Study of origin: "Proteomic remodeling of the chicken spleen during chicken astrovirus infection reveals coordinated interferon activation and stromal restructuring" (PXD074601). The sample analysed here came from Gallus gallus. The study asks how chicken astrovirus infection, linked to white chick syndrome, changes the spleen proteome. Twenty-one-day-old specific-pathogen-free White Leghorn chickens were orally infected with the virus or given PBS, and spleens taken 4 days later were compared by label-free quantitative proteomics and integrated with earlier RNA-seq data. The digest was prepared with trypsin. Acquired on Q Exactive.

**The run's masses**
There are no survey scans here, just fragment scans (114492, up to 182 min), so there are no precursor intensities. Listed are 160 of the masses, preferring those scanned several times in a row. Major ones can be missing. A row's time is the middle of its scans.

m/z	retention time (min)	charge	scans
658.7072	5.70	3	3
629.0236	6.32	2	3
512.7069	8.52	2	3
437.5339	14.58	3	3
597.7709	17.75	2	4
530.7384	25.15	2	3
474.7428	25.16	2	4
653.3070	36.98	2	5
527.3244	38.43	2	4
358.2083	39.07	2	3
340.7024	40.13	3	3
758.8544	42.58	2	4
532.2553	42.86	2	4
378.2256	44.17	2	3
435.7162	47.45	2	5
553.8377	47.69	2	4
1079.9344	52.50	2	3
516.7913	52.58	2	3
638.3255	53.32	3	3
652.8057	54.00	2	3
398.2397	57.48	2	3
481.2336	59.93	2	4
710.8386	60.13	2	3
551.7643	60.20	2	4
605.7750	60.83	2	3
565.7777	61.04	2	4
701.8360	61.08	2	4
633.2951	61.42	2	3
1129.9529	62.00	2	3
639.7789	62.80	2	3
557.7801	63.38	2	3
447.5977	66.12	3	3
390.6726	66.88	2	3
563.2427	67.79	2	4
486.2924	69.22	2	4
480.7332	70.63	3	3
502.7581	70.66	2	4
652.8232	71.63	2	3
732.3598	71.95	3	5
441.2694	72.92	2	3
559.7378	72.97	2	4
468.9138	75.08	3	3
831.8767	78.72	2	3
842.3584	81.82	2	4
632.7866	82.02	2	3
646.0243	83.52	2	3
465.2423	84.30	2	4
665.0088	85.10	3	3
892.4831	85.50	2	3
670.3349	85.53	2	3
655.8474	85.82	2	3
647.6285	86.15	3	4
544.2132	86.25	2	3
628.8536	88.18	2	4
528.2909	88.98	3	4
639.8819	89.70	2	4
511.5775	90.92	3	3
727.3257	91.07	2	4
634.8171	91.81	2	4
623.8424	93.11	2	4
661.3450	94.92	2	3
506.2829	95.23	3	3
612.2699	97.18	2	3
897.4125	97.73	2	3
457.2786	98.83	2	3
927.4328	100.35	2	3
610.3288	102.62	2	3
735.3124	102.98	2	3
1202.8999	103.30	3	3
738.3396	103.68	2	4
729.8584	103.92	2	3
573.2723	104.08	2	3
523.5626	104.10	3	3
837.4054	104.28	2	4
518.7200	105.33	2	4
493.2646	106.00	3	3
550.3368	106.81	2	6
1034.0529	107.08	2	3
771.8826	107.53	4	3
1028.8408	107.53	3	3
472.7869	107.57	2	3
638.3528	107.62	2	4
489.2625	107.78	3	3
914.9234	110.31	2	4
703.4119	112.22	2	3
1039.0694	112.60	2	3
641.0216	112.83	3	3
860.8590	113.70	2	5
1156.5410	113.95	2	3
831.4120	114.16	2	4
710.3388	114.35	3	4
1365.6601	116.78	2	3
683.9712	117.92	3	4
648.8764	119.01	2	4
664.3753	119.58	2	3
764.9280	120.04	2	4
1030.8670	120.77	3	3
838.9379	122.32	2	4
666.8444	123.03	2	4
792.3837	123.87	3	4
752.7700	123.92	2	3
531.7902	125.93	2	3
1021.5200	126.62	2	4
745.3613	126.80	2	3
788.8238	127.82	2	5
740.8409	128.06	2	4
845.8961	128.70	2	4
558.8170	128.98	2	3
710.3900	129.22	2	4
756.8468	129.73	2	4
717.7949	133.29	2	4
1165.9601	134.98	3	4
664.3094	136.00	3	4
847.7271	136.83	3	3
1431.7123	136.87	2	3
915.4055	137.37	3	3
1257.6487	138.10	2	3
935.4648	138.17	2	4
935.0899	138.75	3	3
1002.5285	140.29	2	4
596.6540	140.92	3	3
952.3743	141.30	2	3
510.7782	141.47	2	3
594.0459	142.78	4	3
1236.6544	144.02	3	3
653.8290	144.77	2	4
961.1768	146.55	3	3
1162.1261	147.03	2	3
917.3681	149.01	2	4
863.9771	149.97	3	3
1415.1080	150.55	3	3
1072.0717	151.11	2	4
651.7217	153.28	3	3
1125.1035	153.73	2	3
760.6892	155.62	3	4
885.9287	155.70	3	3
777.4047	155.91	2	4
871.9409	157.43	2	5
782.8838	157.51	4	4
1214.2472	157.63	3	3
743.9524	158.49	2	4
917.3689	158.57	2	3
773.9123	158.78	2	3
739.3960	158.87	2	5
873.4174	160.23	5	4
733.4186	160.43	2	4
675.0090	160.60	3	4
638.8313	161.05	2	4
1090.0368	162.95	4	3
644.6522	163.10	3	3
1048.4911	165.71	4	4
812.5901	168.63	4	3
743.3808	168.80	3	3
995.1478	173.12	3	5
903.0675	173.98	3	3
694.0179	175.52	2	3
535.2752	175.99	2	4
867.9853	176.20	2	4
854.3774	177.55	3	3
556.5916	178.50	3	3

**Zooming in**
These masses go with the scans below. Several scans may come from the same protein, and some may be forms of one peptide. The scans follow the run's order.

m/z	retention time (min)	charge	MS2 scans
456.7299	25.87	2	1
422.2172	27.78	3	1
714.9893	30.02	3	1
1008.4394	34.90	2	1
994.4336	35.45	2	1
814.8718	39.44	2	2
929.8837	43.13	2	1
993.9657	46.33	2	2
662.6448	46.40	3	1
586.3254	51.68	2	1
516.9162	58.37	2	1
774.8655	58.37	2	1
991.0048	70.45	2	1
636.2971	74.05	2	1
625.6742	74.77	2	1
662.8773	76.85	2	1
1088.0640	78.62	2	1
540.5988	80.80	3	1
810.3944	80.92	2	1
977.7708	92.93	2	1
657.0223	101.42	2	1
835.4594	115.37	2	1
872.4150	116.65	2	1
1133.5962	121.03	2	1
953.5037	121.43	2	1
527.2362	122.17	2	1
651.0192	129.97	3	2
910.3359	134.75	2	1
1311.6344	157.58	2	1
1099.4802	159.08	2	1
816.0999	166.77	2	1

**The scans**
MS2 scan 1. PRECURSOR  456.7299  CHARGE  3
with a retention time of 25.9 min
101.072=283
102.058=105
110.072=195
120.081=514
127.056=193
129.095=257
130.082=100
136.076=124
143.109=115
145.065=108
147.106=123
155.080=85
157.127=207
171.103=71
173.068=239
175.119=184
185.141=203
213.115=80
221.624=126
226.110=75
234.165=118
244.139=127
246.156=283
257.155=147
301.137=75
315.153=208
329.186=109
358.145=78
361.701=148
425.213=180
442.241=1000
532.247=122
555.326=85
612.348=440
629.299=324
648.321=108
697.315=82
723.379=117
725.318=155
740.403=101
Ranked matches: not identified

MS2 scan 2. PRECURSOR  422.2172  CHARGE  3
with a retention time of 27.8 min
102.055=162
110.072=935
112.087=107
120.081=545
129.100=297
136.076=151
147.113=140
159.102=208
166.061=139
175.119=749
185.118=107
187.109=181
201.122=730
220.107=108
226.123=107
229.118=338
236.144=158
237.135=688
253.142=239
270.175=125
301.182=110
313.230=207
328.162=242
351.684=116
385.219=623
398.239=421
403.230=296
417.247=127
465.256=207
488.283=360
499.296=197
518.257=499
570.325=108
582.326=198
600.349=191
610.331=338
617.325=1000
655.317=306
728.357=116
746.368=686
Ranked matches: {"LRDPQHDLDR": "99%"}
Fragment matches:
- imm H, 110.072
- imm R-NH3, 112.087
- y1+, 175.119
- y5++, 328.162
- b3+, 385.219
- y3+, 403.230
- y4+, 518.257
- b5+, 610.331
- y5+, 655.317

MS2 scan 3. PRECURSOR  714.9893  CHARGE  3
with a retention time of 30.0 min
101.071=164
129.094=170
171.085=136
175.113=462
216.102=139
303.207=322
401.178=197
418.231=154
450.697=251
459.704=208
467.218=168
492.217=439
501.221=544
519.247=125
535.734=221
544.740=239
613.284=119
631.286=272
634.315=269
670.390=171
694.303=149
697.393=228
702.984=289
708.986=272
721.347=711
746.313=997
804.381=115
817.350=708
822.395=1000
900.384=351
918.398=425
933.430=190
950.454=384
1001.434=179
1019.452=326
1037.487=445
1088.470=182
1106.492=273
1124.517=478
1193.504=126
Ranked matches: {"REDVMDATTSSQTSSEDRK": "99%"}
Fragment matches:
- imm Q, 101.071
- b3+, 401.178
- b8-H2O++, 450.697
- b8++, 459.704
- y8-NH3++, 467.218
- b9-H2O++, 501.221
- y9++, 519.247
- b10-H2O++, 544.740
- y11++, 613.284
- b5+, 631.286
- y5+, 634.315
- parent-H2O+++, 708.986
- y6+, 721.347
- b6+, 746.313
- y7-H2O+, 804.381
- b7+, 817.350
- y7+, 822.395
- b8-H2O+, 900.384
- b8+, 918.398
- y8-NH3+, 933.430
- y8+, 950.454
- b9-H2O+, 1001.434
- b9+, 1019.452
- y9+, 1037.487
- b10-H2O+, 1088.470
- y10+, 1124.517
- b11+, 1193.504

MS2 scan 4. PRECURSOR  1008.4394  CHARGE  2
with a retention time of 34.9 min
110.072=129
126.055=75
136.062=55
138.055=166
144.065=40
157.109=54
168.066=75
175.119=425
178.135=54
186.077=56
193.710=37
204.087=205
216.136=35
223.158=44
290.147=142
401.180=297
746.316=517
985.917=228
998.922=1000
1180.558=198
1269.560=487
Ranked matches: {"REDVMDATTSSQTSSEDR via the M+1 peak": "60%"}
Fragment matches:
- y1-H2O+, 157.109
- y1+, 175.119
- y2+, 290.147
- b3+, 401.180
- b6+, 746.316
- y12+, 1269.560

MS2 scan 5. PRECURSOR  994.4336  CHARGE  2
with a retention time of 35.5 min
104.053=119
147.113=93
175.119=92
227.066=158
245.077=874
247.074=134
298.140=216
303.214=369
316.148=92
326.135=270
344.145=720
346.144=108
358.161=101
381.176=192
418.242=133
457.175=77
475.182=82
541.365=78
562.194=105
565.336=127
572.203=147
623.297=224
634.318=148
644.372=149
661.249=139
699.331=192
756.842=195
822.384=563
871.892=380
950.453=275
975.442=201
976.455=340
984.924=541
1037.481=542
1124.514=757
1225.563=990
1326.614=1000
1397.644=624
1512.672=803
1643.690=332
Ranked matches: {"EDVMDATTSSQTSSEDRK via the M+1 peak": "99%"}
Fragment matches:
- imm M, 104.053
- y1+, 147.113
- b2-H2O+, 227.066
- b2+, 245.077
- internal-MD, 247.074
- y2+, 303.214
- a3+, 316.148
- b3-H2O+, 326.135
- b3+, 344.145
- internal-DVM, 346.144
- y3+, 418.242
- b4-H2O+, 457.175
- b4+, 475.182
- b5-H2O+, 572.203
- y5+, 634.318
- b6+, 661.249
- y13++, 699.331
- y14++, 756.842
- y7+, 822.384
- y16++, 871.892
- y8+, 950.453
- parent-H2O++, 984.924
- y9+, 1037.481
- y10+, 1124.514
- y11+, 1225.563
- y12+, 1326.614
- y13+, 1397.644
- y14+, 1512.672

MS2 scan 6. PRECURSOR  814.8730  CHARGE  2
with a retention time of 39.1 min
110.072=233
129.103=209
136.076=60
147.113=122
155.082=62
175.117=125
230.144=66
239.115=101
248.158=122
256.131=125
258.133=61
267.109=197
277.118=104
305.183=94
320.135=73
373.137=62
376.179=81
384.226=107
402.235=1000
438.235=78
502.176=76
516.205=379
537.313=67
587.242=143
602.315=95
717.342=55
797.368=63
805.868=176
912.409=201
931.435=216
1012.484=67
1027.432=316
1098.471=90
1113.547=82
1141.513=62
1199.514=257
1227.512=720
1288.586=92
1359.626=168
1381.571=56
Ranked matches: {"RDEDAPLDDAEPGTK": "99%"}
Fragment matches:
- y1-H2O+, 129.103
- y1+, 147.113
- internal-PG, 155.082
- y2+, 248.158
- internal-PGT, 256.131
- y3+, 305.183
- y4-H2O+, 384.226
- y4+, 402.235
- b4+, 516.205
- b5+, 587.242
- y6+, 602.315
- y7+, 717.342
- parent-H2O++, 805.868
- b8+, 912.409
- b9+, 1027.432
- b10+, 1098.471
- y11+, 1113.547
- a11+, 1199.514
- b11+, 1227.512

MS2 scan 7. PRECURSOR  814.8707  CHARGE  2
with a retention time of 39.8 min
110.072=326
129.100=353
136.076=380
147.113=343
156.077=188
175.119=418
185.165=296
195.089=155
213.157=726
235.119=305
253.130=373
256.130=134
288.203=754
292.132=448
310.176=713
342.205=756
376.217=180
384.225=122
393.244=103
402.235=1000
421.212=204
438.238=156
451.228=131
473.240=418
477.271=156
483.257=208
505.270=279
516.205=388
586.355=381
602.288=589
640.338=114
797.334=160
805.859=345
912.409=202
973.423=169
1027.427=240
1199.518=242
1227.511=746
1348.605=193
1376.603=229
Same precursor as scan 6. Shared peaks include scan 6's b4+, b8+, b9+, b11+, y1+ and y4+.
Ranked matches: {"RDEDAPLDDAEPGTK": "90%"}
Fragment matches:
- y1+, 147.113
- internal-PGT, 256.130
- y4-H2O+, 384.225
- y4+, 402.235
- b4+, 516.205
- b8+, 912.409
- b9+, 1027.427
- a11+, 1199.518
- b11+, 1227.511

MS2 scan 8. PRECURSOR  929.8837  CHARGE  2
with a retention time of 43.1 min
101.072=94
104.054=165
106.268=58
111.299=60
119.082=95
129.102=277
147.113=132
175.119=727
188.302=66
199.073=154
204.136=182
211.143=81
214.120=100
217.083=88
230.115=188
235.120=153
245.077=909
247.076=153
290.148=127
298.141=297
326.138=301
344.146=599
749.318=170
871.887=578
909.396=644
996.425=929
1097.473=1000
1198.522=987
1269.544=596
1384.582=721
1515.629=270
Ranked matches: {"EDVMDATTSSQTSSEDR": "99%"}
Fragment matches:
- imm Q, 101.072
- imm M, 104.054
- y1+, 175.119
- a2+, 217.083
- internal-QT, 230.115
- b2+, 245.077
- internal-MD, 247.076
- y2+, 290.148
- b3-H2O+, 326.138
- b3+, 344.146
- y14-H2O++, 749.318
- y8+, 909.396
- y9+, 996.425
- y10+, 1097.473
- y11+, 1198.522
- y12+, 1269.544
- y13+, 1384.582
- y14+, 1515.629

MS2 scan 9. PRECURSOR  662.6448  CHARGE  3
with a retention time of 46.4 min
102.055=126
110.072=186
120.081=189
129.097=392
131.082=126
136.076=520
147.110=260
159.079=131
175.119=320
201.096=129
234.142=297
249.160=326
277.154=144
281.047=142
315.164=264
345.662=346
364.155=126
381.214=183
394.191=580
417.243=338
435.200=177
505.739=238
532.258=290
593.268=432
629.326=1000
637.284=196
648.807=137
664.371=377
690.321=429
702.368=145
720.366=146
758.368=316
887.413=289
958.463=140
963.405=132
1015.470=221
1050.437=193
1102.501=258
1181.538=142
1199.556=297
Ranked matches: {"SAPHAEPPPSGAEEPDLER": "99%"}
Fragment matches:
- imm E, 102.055
- imm H, 110.072
- a2+, 131.082
- b2+, 159.079
- y1+, 175.119
- y5++, 315.164
- b7++, 345.662
- b8++, 394.191
- y3+, 417.243
- y7-H2O++, 435.200
- b11-H2O++, 505.739
- b6+, 593.268
- y5+, 629.326
- y12++, 648.807
- b7+, 690.321
- y6+, 758.368
- y7+, 887.413
- y9+, 1015.470
- y10+, 1102.501
- y11-H2O+, 1181.538
- y11+, 1199.556

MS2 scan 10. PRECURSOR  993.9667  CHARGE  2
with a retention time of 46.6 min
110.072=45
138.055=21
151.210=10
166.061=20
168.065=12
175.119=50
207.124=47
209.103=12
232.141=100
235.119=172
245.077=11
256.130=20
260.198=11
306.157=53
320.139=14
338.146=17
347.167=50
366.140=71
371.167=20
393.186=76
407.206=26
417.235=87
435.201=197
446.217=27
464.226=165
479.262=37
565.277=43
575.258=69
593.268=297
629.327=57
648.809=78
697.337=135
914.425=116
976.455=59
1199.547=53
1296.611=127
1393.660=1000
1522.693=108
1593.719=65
Ranked matches: {"SAPHAEPPPSGAEEPDLER via the M+1 peak": "99%"}
Fragment matches:
- imm H, 110.072
- y1+, 175.119
- internal-PH-CO, 207.124
- internal-HA, 209.103
- internal-PH, 235.119
- b3+, 256.130
- internal-APH, 306.157
- internal-HAE, 338.146
- b4+, 393.186
- internal-PHAE, 435.201
- b5-H2O+, 446.217
- b5+, 464.226
- a6+, 565.277
- b6-H2O+, 575.258
- b6+, 593.268
- y5+, 629.327
- y12++, 648.809
- y13++, 697.337
- y17++, 914.425
- y11+, 1199.547
- y12+, 1296.611
- y13+, 1393.660
- y14+, 1522.693
- y15+, 1593.719

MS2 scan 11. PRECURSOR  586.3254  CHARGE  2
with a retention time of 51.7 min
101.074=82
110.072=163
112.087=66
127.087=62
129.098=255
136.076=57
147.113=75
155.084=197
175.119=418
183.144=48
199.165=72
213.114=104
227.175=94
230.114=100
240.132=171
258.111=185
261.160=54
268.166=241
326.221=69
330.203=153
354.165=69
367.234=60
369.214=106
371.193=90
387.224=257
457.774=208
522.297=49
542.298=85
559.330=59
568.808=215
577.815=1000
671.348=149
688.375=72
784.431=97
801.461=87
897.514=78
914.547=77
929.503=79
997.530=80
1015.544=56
Ranked matches: {"QELLEEVRR": "99%"}
Fragment matches:
- imm R-NH3, 112.087
- y1+, 175.119
- internal-LL, 227.175
- a2+, 230.114
- b2+, 258.111
- b3-NH3+, 354.165
- b3+, 371.193
- y7++, 457.774
- y8++, 522.297
- y4-NH3+, 542.298
- y4+, 559.330
- parent-NH3++, 577.815
- y5-NH3+, 671.348
- y5+, 688.375
- y6-NH3+, 784.431
- y6+, 801.461
- y7-NH3+, 897.514
- y7+, 914.547
- b8+, 997.530

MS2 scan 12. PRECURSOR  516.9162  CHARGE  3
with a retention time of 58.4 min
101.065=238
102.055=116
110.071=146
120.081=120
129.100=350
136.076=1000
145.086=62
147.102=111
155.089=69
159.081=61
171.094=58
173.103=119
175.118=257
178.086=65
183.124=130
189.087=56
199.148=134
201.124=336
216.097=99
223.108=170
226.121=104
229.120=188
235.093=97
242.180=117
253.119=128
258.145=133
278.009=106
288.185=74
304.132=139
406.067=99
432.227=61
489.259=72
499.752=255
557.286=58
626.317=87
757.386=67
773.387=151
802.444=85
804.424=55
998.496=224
Ranked matches: {"YSQATPQFHQWR": "90%"}
Fragment matches:
- imm H, 110.071
- imm F, 120.081
- imm Y, 136.076
- y1+, 175.118
- internal-SQ, 216.097
- a2+, 223.108
- internal-PQ, 226.121
- y3+, 489.259
- y7++, 499.752
- y4+, 626.317
- y5+, 773.387
- y7+, 998.496

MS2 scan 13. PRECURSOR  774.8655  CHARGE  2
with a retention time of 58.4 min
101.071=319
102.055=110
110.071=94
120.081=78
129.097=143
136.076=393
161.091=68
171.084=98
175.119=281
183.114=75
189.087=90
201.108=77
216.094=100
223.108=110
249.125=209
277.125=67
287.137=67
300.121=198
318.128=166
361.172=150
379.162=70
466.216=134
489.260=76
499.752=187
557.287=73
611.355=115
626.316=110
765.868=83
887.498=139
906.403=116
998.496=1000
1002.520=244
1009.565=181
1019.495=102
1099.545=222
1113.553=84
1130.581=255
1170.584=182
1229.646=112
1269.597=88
The same neutral mass as scan 12, at another charge and at about the same time. Shared peaks include scan 12's y1+, y3+, y4+, y7+ and y7++.
Ranked matches: {"YSQATPQFHQWR": "90%"}
Fragment matches:
- imm Q, 101.071
- imm H, 110.071
- imm F, 120.081
- imm Y, 136.076
- y1+, 175.119
- a2+, 223.108
- internal-SQA, 287.137
- b3+, 379.162
- y3+, 489.260
- y7++, 499.752
- y4+, 626.316
- parent-H2O++, 765.868
- b8-NH3+, 906.403
- y7+, 998.496
- y8+, 1099.545
- y9+, 1170.584

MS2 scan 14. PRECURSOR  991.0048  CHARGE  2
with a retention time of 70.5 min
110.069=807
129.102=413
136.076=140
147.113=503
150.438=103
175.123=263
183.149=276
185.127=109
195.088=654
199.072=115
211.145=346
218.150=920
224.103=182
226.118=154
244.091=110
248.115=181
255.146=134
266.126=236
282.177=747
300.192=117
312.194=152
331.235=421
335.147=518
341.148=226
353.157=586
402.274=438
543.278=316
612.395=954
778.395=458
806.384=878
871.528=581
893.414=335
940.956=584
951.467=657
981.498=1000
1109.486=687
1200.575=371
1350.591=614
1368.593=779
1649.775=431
Ranked matches: {"HGASPNEISTN(deam)GTTPLAIAK via the M+1 peak": "90%"}
Fragment matches:
- imm H, 110.069
- y1-H2O+, 129.102
- y1+, 147.113
- internal-PL-CO, 183.149
- internal-LA, 185.127
- b2+, 195.088
- internal-PL, 211.145
- y2+, 218.150
- internal-NE, 244.091
- b3-H2O+, 248.115
- b3+, 266.126
- internal-TPL, 312.194
- y3+, 331.235
- b4-H2O+, 335.147
- internal-PNE, 341.148
- b4+, 353.157
- y4+, 402.274
- b8+, 806.384
- y9+, 871.528
- b9+, 893.414
- parent-H2O++, 981.498
- b11+, 1109.486
- b14-H2O+, 1350.591
- b14+, 1368.593
- b17+, 1649.775

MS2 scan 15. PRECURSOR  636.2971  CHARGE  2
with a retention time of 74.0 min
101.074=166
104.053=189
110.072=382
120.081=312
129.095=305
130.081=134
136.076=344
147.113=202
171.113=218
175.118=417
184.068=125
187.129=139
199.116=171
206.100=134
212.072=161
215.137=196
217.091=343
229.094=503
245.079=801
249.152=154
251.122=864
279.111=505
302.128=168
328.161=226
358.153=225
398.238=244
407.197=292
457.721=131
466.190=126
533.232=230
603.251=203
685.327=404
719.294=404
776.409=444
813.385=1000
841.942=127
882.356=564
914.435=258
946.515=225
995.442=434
Ranked matches: {"DELTPLHC(mmts)AAR": "99%"}
Fragment matches:
- imm H, 110.072
- y1+, 175.118
- b2+, 245.079
- y5++, 302.128
- y7++, 407.197
- y8++, 457.721
- y4+, 466.190
- y5+, 603.251
- y7+, 813.385
- y8+, 914.435
Probably mixed in: MFLYADNEDR, charge 2, m/z 637.28; its peaks: y4+ 533.232, y6+ 719.294, y7+ 882.356, y8+ 995.442

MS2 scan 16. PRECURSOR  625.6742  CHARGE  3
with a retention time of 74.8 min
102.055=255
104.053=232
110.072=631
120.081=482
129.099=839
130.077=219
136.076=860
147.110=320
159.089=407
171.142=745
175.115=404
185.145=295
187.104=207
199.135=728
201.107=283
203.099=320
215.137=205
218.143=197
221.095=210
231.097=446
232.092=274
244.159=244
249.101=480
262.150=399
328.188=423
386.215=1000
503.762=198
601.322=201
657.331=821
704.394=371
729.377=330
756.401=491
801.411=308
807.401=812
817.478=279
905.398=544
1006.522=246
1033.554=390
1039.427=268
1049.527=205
Ranked matches: {"KETLEQLSEINDSLKK": "90%"}
Fragment matches:
- imm E, 102.055
- b5+, 601.322
- y6+, 704.394
- b6+, 729.377
- y7+, 817.478
- y9+, 1033.554
Probably mixed in: SGSLC(mmts)VGVDPNR, charge 2, m/z 625.29; its peaks: b3+ 232.092, y3+ 386.215, y6+ 657.331, y7+ 756.401, y8+ 905.398

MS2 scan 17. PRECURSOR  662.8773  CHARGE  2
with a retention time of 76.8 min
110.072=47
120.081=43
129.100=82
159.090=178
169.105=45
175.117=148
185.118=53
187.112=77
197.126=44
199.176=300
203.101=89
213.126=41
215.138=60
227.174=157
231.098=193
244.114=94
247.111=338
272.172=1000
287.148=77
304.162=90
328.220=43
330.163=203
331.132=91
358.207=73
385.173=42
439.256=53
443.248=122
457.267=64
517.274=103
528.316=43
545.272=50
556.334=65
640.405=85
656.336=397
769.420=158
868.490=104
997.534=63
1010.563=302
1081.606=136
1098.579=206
Ranked matches: {"IITEVIPATDPR": "99%"}
Fragment matches:
- y1+, 175.117
- internal-TE-CO, 203.101
- internal-IT, 215.138
- b2+, 227.174
- internal-TE, 231.098
- y2+, 272.172
- b3+, 328.220
- internal-PATD, 385.173
- b4-H2O+, 439.256
- internal-ITEV, 443.248
- b4+, 457.267
- b5+, 556.334
- y6+, 656.336
- y7+, 769.420
- y8+, 868.490
- y9+, 997.534
- y10+, 1098.579

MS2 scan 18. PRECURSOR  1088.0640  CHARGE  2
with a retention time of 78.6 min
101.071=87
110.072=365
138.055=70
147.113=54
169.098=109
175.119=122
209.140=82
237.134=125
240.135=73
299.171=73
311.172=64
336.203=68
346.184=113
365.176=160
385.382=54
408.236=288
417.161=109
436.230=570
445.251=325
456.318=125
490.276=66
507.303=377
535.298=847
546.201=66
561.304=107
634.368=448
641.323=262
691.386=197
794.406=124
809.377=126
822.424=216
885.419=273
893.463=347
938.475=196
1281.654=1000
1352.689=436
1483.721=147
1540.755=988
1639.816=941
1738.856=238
Ranked matches: {"VAQHVVGMAPLSVGGPGGDVGGGR via the M+1 peak": "90%"}
Fragment matches:
- imm Q, 101.071
- imm H, 110.072
- internal-AP, 169.098
- y1+, 175.119
- internal-HV-CO, 209.140
- internal-HV, 237.134
- b3+, 299.171
- internal-VGGP, 311.172
- internal-HVV, 336.203
- y4+, 346.184
- a4+, 408.236
- b4+, 436.230
- y5+, 445.251
- a5+, 507.303
- b5+, 535.298
- b6+, 634.368
- y15++, 641.323
- b7+, 691.386
- b8+, 822.424
- y11+, 885.419
- b9+, 893.463
- y21++, 938.475
- y15+, 1281.654
- y16+, 1352.689
- y17+, 1483.721
- y18+, 1540.755
- y19+, 1639.816

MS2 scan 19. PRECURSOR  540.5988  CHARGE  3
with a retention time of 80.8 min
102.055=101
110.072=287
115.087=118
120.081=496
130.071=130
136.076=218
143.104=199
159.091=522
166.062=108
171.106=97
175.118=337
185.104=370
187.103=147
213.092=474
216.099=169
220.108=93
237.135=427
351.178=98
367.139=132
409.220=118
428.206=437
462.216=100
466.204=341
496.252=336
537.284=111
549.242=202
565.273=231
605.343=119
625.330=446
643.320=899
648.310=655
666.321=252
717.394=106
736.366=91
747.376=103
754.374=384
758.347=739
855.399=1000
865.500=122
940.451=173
Ranked matches: {"VHNDVTVPDFSAYR": "99%"}
Fragment matches:
- imm H, 110.072
- imm F, 120.081
- imm Y, 136.076
- y1+, 175.118
- b2+, 237.135
- b3+, 351.178
- y3+, 409.220
- y7++, 428.206
- b4+, 466.204
- y4+, 496.252
- b5+, 565.273
- y5+, 643.320
- b6-H2O+, 648.310
- b6+, 666.321
- b7-H2O+, 747.376
- y6+, 758.347
- y7+, 855.399

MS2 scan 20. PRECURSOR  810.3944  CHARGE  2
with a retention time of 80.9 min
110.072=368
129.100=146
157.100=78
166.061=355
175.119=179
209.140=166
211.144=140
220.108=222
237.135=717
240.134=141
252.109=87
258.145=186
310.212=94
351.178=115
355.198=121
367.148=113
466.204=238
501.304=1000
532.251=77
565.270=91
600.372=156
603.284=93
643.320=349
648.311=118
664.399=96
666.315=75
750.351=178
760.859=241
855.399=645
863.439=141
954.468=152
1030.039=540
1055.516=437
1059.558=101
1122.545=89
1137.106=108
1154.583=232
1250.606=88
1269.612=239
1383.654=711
The same neutral mass as scan 19, at another charge and at about the same time. The peaks in common include that scan's b2+, b3+, b4+, b5+, b6+, y1+, y5+ and y7+.
Ranked matches: {"VHNDVTVPDFSAYR": "99%"}
Fragment matches:
- imm H, 110.072
- y1+, 175.119
- a2+, 209.140
- b2+, 237.135
- internal-HN, 252.109
- b3+, 351.178
- b4+, 466.204
- b5+, 565.270
- y5+, 643.320
- b6-H2O+, 648.311
- b6+, 666.315
- y13++, 760.859
- y7+, 855.399
- y8+, 954.468
- y9+, 1055.516
- y10+, 1154.583
- y11+, 1269.612
- y12+, 1383.654

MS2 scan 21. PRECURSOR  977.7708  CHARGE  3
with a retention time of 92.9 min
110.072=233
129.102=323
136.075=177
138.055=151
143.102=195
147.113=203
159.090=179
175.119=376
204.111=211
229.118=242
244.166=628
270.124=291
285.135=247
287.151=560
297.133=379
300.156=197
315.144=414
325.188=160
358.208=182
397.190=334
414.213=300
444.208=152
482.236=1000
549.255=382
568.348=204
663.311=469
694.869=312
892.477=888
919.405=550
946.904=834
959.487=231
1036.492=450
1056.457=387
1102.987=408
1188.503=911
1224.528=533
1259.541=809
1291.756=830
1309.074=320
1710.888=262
Ranked matches: {"QWVAAGGGPNTPSC(mmts)VQLYHHQGN(deam)GSYR": "90%"}
Fragment matches:
- imm H, 110.072
- imm Y, 136.075
- imm W, 159.090
- y1+, 175.119
- a2+, 287.151
- b2-H2O+, 297.133
- b2+, 315.144
- b3-NH3+, 397.190
- b3+, 414.213
- y4+, 482.236
- y8+, 919.405
- y16++, 946.904
- y9+, 1056.457
- y19++, 1102.987
- y22++, 1188.503
- y24++, 1259.541
- y25++, 1309.074

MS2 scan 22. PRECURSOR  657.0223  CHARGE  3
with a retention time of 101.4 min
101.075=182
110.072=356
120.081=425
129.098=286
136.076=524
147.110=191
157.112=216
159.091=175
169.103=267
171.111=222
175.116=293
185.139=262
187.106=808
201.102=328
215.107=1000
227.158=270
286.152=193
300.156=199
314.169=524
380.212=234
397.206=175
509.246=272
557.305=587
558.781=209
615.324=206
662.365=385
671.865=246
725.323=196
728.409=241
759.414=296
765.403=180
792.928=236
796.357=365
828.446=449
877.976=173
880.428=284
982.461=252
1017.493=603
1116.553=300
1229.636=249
Ranked matches: {"VDVAELLLVHDAHPNAAGK": "99%"}
Fragment matches:
- imm H, 110.072
- internal-VA, 171.111
- a2+, 187.106
- internal-VAE, 300.156
- b3+, 314.169
- y10++, 509.246
- y6+, 557.305
- y11++, 558.781
- y12++, 615.324
- y13++, 671.865
- y14++, 728.409
- y8+, 765.403
- y15++, 792.928
- y16++, 828.446
- y17++, 877.976
- y9+, 880.428
- y10+, 1017.493
- y11+, 1116.553
- y12+, 1229.636

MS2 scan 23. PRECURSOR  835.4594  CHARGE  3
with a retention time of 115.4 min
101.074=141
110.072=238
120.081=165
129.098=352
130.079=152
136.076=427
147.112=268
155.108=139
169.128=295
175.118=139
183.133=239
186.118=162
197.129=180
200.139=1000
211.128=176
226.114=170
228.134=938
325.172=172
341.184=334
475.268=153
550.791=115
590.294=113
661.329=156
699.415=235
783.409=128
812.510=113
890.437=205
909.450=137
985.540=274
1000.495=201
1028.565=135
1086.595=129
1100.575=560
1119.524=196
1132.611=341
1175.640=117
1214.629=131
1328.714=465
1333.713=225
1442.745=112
Ranked matches: {"LGYTPLHQAAQQGHTDVVTLLLK via the M+1 peak": "45%", "KKPAEANNEVKPVTHSRITASAR": "20%"}
Different peptides fit this precursor.
Fragment matches for the first candidate:
- imm H, 110.072
- imm Y, 136.076
- y1+, 147.112
- b17++, 909.450
- b19-H2O++, 1000.495

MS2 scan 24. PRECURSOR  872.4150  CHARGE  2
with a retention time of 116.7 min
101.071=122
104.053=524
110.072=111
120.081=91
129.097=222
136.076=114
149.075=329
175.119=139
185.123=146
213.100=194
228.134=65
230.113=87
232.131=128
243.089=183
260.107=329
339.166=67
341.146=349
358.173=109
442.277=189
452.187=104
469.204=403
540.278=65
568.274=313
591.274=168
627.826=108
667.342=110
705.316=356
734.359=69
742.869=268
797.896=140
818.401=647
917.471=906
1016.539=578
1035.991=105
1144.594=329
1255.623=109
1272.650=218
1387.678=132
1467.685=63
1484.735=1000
Ranked matches: {"MQPDQQVVLNC(mmts)PLGR": "90%"}
Fragment matches:
- imm Q, 101.071
- imm M, 104.053
- y1+, 175.119
- internal-QV, 228.134
- b2+, 260.107
- internal-QPD, 341.146
- y4+, 442.277
- internal-QPDQ, 469.204
- internal-PDQQV, 568.274
- y5+, 591.274
- internal-PDQQVV, 667.342
- y6+, 705.316
- y13-NH3++, 734.359
- y13++, 742.869
- y14-H2O++, 797.896
- y7+, 818.401
- y8+, 917.471
- y9+, 1016.539
- y10+, 1144.594
- y11-NH3+, 1255.623
- y11+, 1272.650
- y12+, 1387.678
- y13+, 1484.735

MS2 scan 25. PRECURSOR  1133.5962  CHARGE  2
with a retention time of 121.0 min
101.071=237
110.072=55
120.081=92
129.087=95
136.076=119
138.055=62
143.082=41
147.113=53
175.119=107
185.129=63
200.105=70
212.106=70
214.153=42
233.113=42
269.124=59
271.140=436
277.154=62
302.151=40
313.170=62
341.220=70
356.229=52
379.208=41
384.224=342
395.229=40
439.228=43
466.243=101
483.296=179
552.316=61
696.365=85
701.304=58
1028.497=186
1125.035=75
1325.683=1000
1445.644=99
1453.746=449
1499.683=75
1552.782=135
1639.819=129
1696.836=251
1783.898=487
Ranked matches: {"AAQLVSGSVQPTVSSFQISGFR": "99%"}
Fragment matches:
- imm Q, 101.071
- imm F, 120.081
- b2+, 143.082
- y1+, 175.119
- internal-AQ, 200.105
- b3+, 271.140
- internal-QLV, 341.220
- a4+, 356.229
- y3+, 379.208
- b4+, 384.224
- y4+, 466.243
- b5+, 483.296
- b6-H2O+, 552.316
- b8-H2O+, 696.365
- y9+, 1028.497
- b14+, 1325.683
- y13+, 1453.746
- y14+, 1552.782
- y15+, 1639.819
- y16+, 1696.836
- y17+, 1783.898

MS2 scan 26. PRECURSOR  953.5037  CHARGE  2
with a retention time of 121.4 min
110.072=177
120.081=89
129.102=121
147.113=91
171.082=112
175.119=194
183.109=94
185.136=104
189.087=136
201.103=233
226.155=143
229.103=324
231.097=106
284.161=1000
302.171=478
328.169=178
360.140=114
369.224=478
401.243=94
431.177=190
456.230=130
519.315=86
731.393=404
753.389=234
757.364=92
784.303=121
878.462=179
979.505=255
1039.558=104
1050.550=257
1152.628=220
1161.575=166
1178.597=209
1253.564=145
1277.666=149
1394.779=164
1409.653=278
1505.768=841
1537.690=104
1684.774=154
Ranked matches: {"STLVPMVQATFPDTAVTK": "99%"}
Fragment matches:
- imm F, 120.081
- y1-H2O+, 129.102
- y1+, 147.113
- b2+, 189.087
- internal-PM, 229.103
- b3-H2O+, 284.161
- b3+, 302.171
- internal-VPM, 328.169
- b4+, 401.243
- internal-PMVQ, 456.230
- y5+, 519.315
- y7+, 731.393
- y14++, 753.389
- y8+, 878.462
- y9+, 979.505
- y10+, 1050.550
- y11-NH3+, 1161.575
- y11+, 1178.597
- y12+, 1277.666
- y14+, 1505.768

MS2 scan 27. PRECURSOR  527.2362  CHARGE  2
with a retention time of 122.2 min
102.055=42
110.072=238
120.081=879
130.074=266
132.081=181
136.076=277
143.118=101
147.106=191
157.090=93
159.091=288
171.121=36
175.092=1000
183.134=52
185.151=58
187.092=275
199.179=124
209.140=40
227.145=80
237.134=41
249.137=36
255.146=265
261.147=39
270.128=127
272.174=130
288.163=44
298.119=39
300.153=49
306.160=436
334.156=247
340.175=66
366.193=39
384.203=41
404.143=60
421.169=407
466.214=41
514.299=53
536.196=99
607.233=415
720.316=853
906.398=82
Ranked matches: {"FWLADC(mmts)PR": "99%"}
Fragment matches:
- imm F, 120.081
- imm W, 159.091
- y2-NH3+, 255.146
- y2+, 272.174
- internal-LAD, 300.153
- a2+, 306.160
- b2+, 334.156
- y3-NH3+, 404.143
- y3+, 421.169
- y4+, 536.196
- y5+, 607.233
- y6+, 720.316
- y7+, 906.398

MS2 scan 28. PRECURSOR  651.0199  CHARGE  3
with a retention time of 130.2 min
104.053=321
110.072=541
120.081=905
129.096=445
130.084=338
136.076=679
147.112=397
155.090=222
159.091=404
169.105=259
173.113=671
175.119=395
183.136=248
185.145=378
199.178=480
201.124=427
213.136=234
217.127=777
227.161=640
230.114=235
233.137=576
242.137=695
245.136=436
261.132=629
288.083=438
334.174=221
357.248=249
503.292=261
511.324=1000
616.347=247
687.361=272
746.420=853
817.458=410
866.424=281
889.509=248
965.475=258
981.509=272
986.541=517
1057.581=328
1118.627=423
Ranked matches: {"SGPFAPYLSAAAHAVPGPLK": "90%"}
Fragment matches:
- imm H, 110.072
- imm F, 120.081
- y1-NH3+, 130.084
- imm Y, 136.076
- y1+, 147.112
- internal-SAA, 230.114
- y3+, 357.248
- y5+, 511.324
- y15++, 746.420
- y9+, 889.509
- y12+, 1118.627

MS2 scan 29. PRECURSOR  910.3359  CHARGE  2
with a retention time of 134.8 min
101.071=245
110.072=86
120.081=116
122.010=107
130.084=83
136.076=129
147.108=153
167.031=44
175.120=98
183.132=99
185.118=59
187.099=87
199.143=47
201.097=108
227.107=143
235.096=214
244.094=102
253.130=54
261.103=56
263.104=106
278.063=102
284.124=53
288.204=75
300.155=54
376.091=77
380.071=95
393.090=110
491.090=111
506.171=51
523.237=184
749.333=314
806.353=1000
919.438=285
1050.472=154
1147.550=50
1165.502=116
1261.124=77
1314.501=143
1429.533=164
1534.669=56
Ranked matches: {"IC(mmts)QDC(mmts)DMIGPEGGC(mmts)LK": "99%"}
Fragment matches:
- imm Q, 101.071
- y1-NH3+, 130.084
- a2+, 235.096
- internal-QD, 244.094
- internal-C(mmts)Q, 278.063
- internal-GPE, 284.124
- internal-C(mmts)QD, 393.090
- b4+, 506.171
- y5+, 523.237
- y7+, 749.333
- y8+, 806.353
- y9+, 919.438
- y10+, 1050.472
- y11+, 1165.502
- y12+, 1314.501
- y13+, 1429.533

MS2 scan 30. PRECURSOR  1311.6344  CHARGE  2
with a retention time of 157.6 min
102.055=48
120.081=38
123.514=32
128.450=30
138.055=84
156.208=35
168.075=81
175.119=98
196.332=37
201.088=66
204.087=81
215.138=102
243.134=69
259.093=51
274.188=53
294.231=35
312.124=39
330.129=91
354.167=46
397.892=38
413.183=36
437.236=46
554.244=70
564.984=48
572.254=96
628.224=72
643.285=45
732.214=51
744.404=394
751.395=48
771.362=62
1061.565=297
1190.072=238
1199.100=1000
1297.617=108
Ranked matches: no peptide assigned

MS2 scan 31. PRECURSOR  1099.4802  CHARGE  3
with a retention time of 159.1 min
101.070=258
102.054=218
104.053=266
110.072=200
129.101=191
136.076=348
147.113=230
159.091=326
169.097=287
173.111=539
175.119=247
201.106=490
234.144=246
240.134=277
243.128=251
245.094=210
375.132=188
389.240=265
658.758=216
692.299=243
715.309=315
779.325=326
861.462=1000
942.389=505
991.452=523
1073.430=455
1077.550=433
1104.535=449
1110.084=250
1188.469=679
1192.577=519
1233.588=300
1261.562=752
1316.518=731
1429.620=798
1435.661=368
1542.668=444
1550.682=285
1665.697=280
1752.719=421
Ranked matches: {"NRYEESYMDQLLSGMDEELESQEELEK via the M+2 peak": "99%"}
Fragment matches:
- imm Q, 101.070
- imm E, 102.054
- imm M, 104.053
- y1-H2O+, 129.101
- imm Y, 136.076
- y1+, 147.113
- internal-MDQ, 375.132
- y3+, 389.240
- b10++, 658.758
- b5+, 692.299
- b11++, 715.309
- b6+, 779.325
- b7+, 942.389
- y8+, 991.452
- b8+, 1073.430
- y9+, 1104.535
- b9+, 1188.469
- y10+, 1233.588
- b10+, 1316.518
- b11+, 1429.620
- b12+, 1542.668
- y14+, 1665.697
- y15+, 1752.719

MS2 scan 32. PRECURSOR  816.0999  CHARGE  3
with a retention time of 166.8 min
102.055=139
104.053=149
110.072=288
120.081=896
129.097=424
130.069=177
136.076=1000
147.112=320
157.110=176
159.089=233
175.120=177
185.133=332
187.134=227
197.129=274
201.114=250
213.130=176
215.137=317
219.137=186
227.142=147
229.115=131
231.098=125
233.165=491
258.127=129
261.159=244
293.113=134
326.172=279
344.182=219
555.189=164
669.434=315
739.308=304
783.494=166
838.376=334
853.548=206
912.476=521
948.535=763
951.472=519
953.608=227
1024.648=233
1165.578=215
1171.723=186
Ranked matches: {"FLEEFITNITNVLPETVHTTK": "45%"}
Fragment matches:
- imm E, 102.055
- imm H, 110.072
- imm F, 120.081
- y1+, 147.112
- a2+, 233.165
- b2+, 261.159
- y8+, 912.476

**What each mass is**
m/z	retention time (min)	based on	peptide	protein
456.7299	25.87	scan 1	unknown	-
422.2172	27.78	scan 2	LRDPQHDLDR	UQCRFS1
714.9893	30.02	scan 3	REDVMDATTSSQTSSEDRK	UQCRFS1
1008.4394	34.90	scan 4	REDVMDATTSSQTSSEDR via the M+1 peak (uncertain)	UQCRFS1, if the peptide is right
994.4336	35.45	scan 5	EDVMDATTSSQTSSEDRK via the M+1 peak	UQCRFS1
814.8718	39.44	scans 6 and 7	RDEDAPLDDAEPGTK	VASP
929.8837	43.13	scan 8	EDVMDATTSSQTSSEDR	UQCRFS1
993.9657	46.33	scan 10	SAPHAEPPPSGAEEPDLER via the M+1 peak	VASP
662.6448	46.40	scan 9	SAPHAEPPPSGAEEPDLER	VASP
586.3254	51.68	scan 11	QELLEEVRR	VASP
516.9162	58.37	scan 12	YSQATPQFHQWR	VASP
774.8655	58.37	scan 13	YSQATPQFHQWR	VASP
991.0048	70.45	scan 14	HGASPNEISTN(deam)GTTPLAIAK via the M+1 peak	ANK1
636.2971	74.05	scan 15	DELTPLHC(mmts)AAR	ANK1
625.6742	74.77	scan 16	KETLEQLSEINDSLKK	LZIC
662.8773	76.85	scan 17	IITEVIPATDPR	Membrane spanning 4-domains A4A (A0A8V0ZD10)
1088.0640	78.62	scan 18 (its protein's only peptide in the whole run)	VAQHVVGMAPLSVGGPGGDVGGGR via the M+1 peak	Translation elongation factor EFTs/EF1B dimerisation domain-containing protein (A0A8V1A944) (rests on one peptide)
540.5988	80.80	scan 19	VHNDVTVPDFSAYR	UQCRFS1
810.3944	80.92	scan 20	VHNDVTVPDFSAYR	UQCRFS1
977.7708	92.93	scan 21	QWVAAGGGPNTPSC(mmts)VQLYHHQGN(deam)GSYR	VASP
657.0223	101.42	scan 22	VDVAELLLVHDAHPNAAGK	ANK1
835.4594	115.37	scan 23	LGYTPLHQAAQQGHTDVVTLLLK via the M+1 peak (only a guess)	ANK1, if the peptide is right
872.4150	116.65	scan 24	MQPDQQVVLNC(mmts)PLGR	VASP
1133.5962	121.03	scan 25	AAQLVSGSVQPTVSSFQISGFR	Membrane spanning 4-domains A4A (A0A8V0ZD10)
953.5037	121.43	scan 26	STLVPMVQATFPDTAVTK	ANK1
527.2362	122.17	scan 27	FWLADC(mmts)PR	ANK1
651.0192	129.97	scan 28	SGPFAPYLSAAAHAVPGPLK	UQCRFS1
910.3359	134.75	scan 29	IC(mmts)QDC(mmts)DMIGPEGGC(mmts)LK	ANK1
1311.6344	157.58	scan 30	unknown	-
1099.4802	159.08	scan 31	NRYEESYMDQLLSGMDEELESQEELEK via the M+2 peak	ANK1
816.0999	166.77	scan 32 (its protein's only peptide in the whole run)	FLEEFITNITNVLPETVHTTK (only a guess)	EXOC6B, if the peptide is right (rests on one peptide)

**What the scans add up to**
- Scans 2, 3, 5, 8, 19, 20 and 28: 6 peptides of Cytochrome b-c1 complex subunit Rieske, mitochondrial (UQCRFS1, Q5ZLR5). These scans cover residues 8-27, 77-109 and 193-202 of its 272 residues. Scan 4 may belong here too.
- Scans 6, 7, 9, 10, 11, 12, 13, 21 and 24: 6 peptides of Vasodilator stimulated phosphoprotein (VASP, A0A8V0Y1D6). These scans cover residues 22-48, 54-68, 72-83, 221-235, 256-274 and 277-285 of its 308 residues.
- Scans 14, 15, 22, 26, 27, 29 and 31: 7 peptides of Ankyrin-1 (ANK1, A0A8V0Z5F0). These scans cover residues 304-314, 582-600, 789-808, 1088-1114, 1135-1168 and 1277-1284 of its 1953 residues. Scan 23 may belong here too.
- Scans 17 and 25: 2 peptides of Membrane spanning 4-domains A4A (LOC107056412, A0A8V0ZD10). These scans cover residues 41-74 of its 238 residues.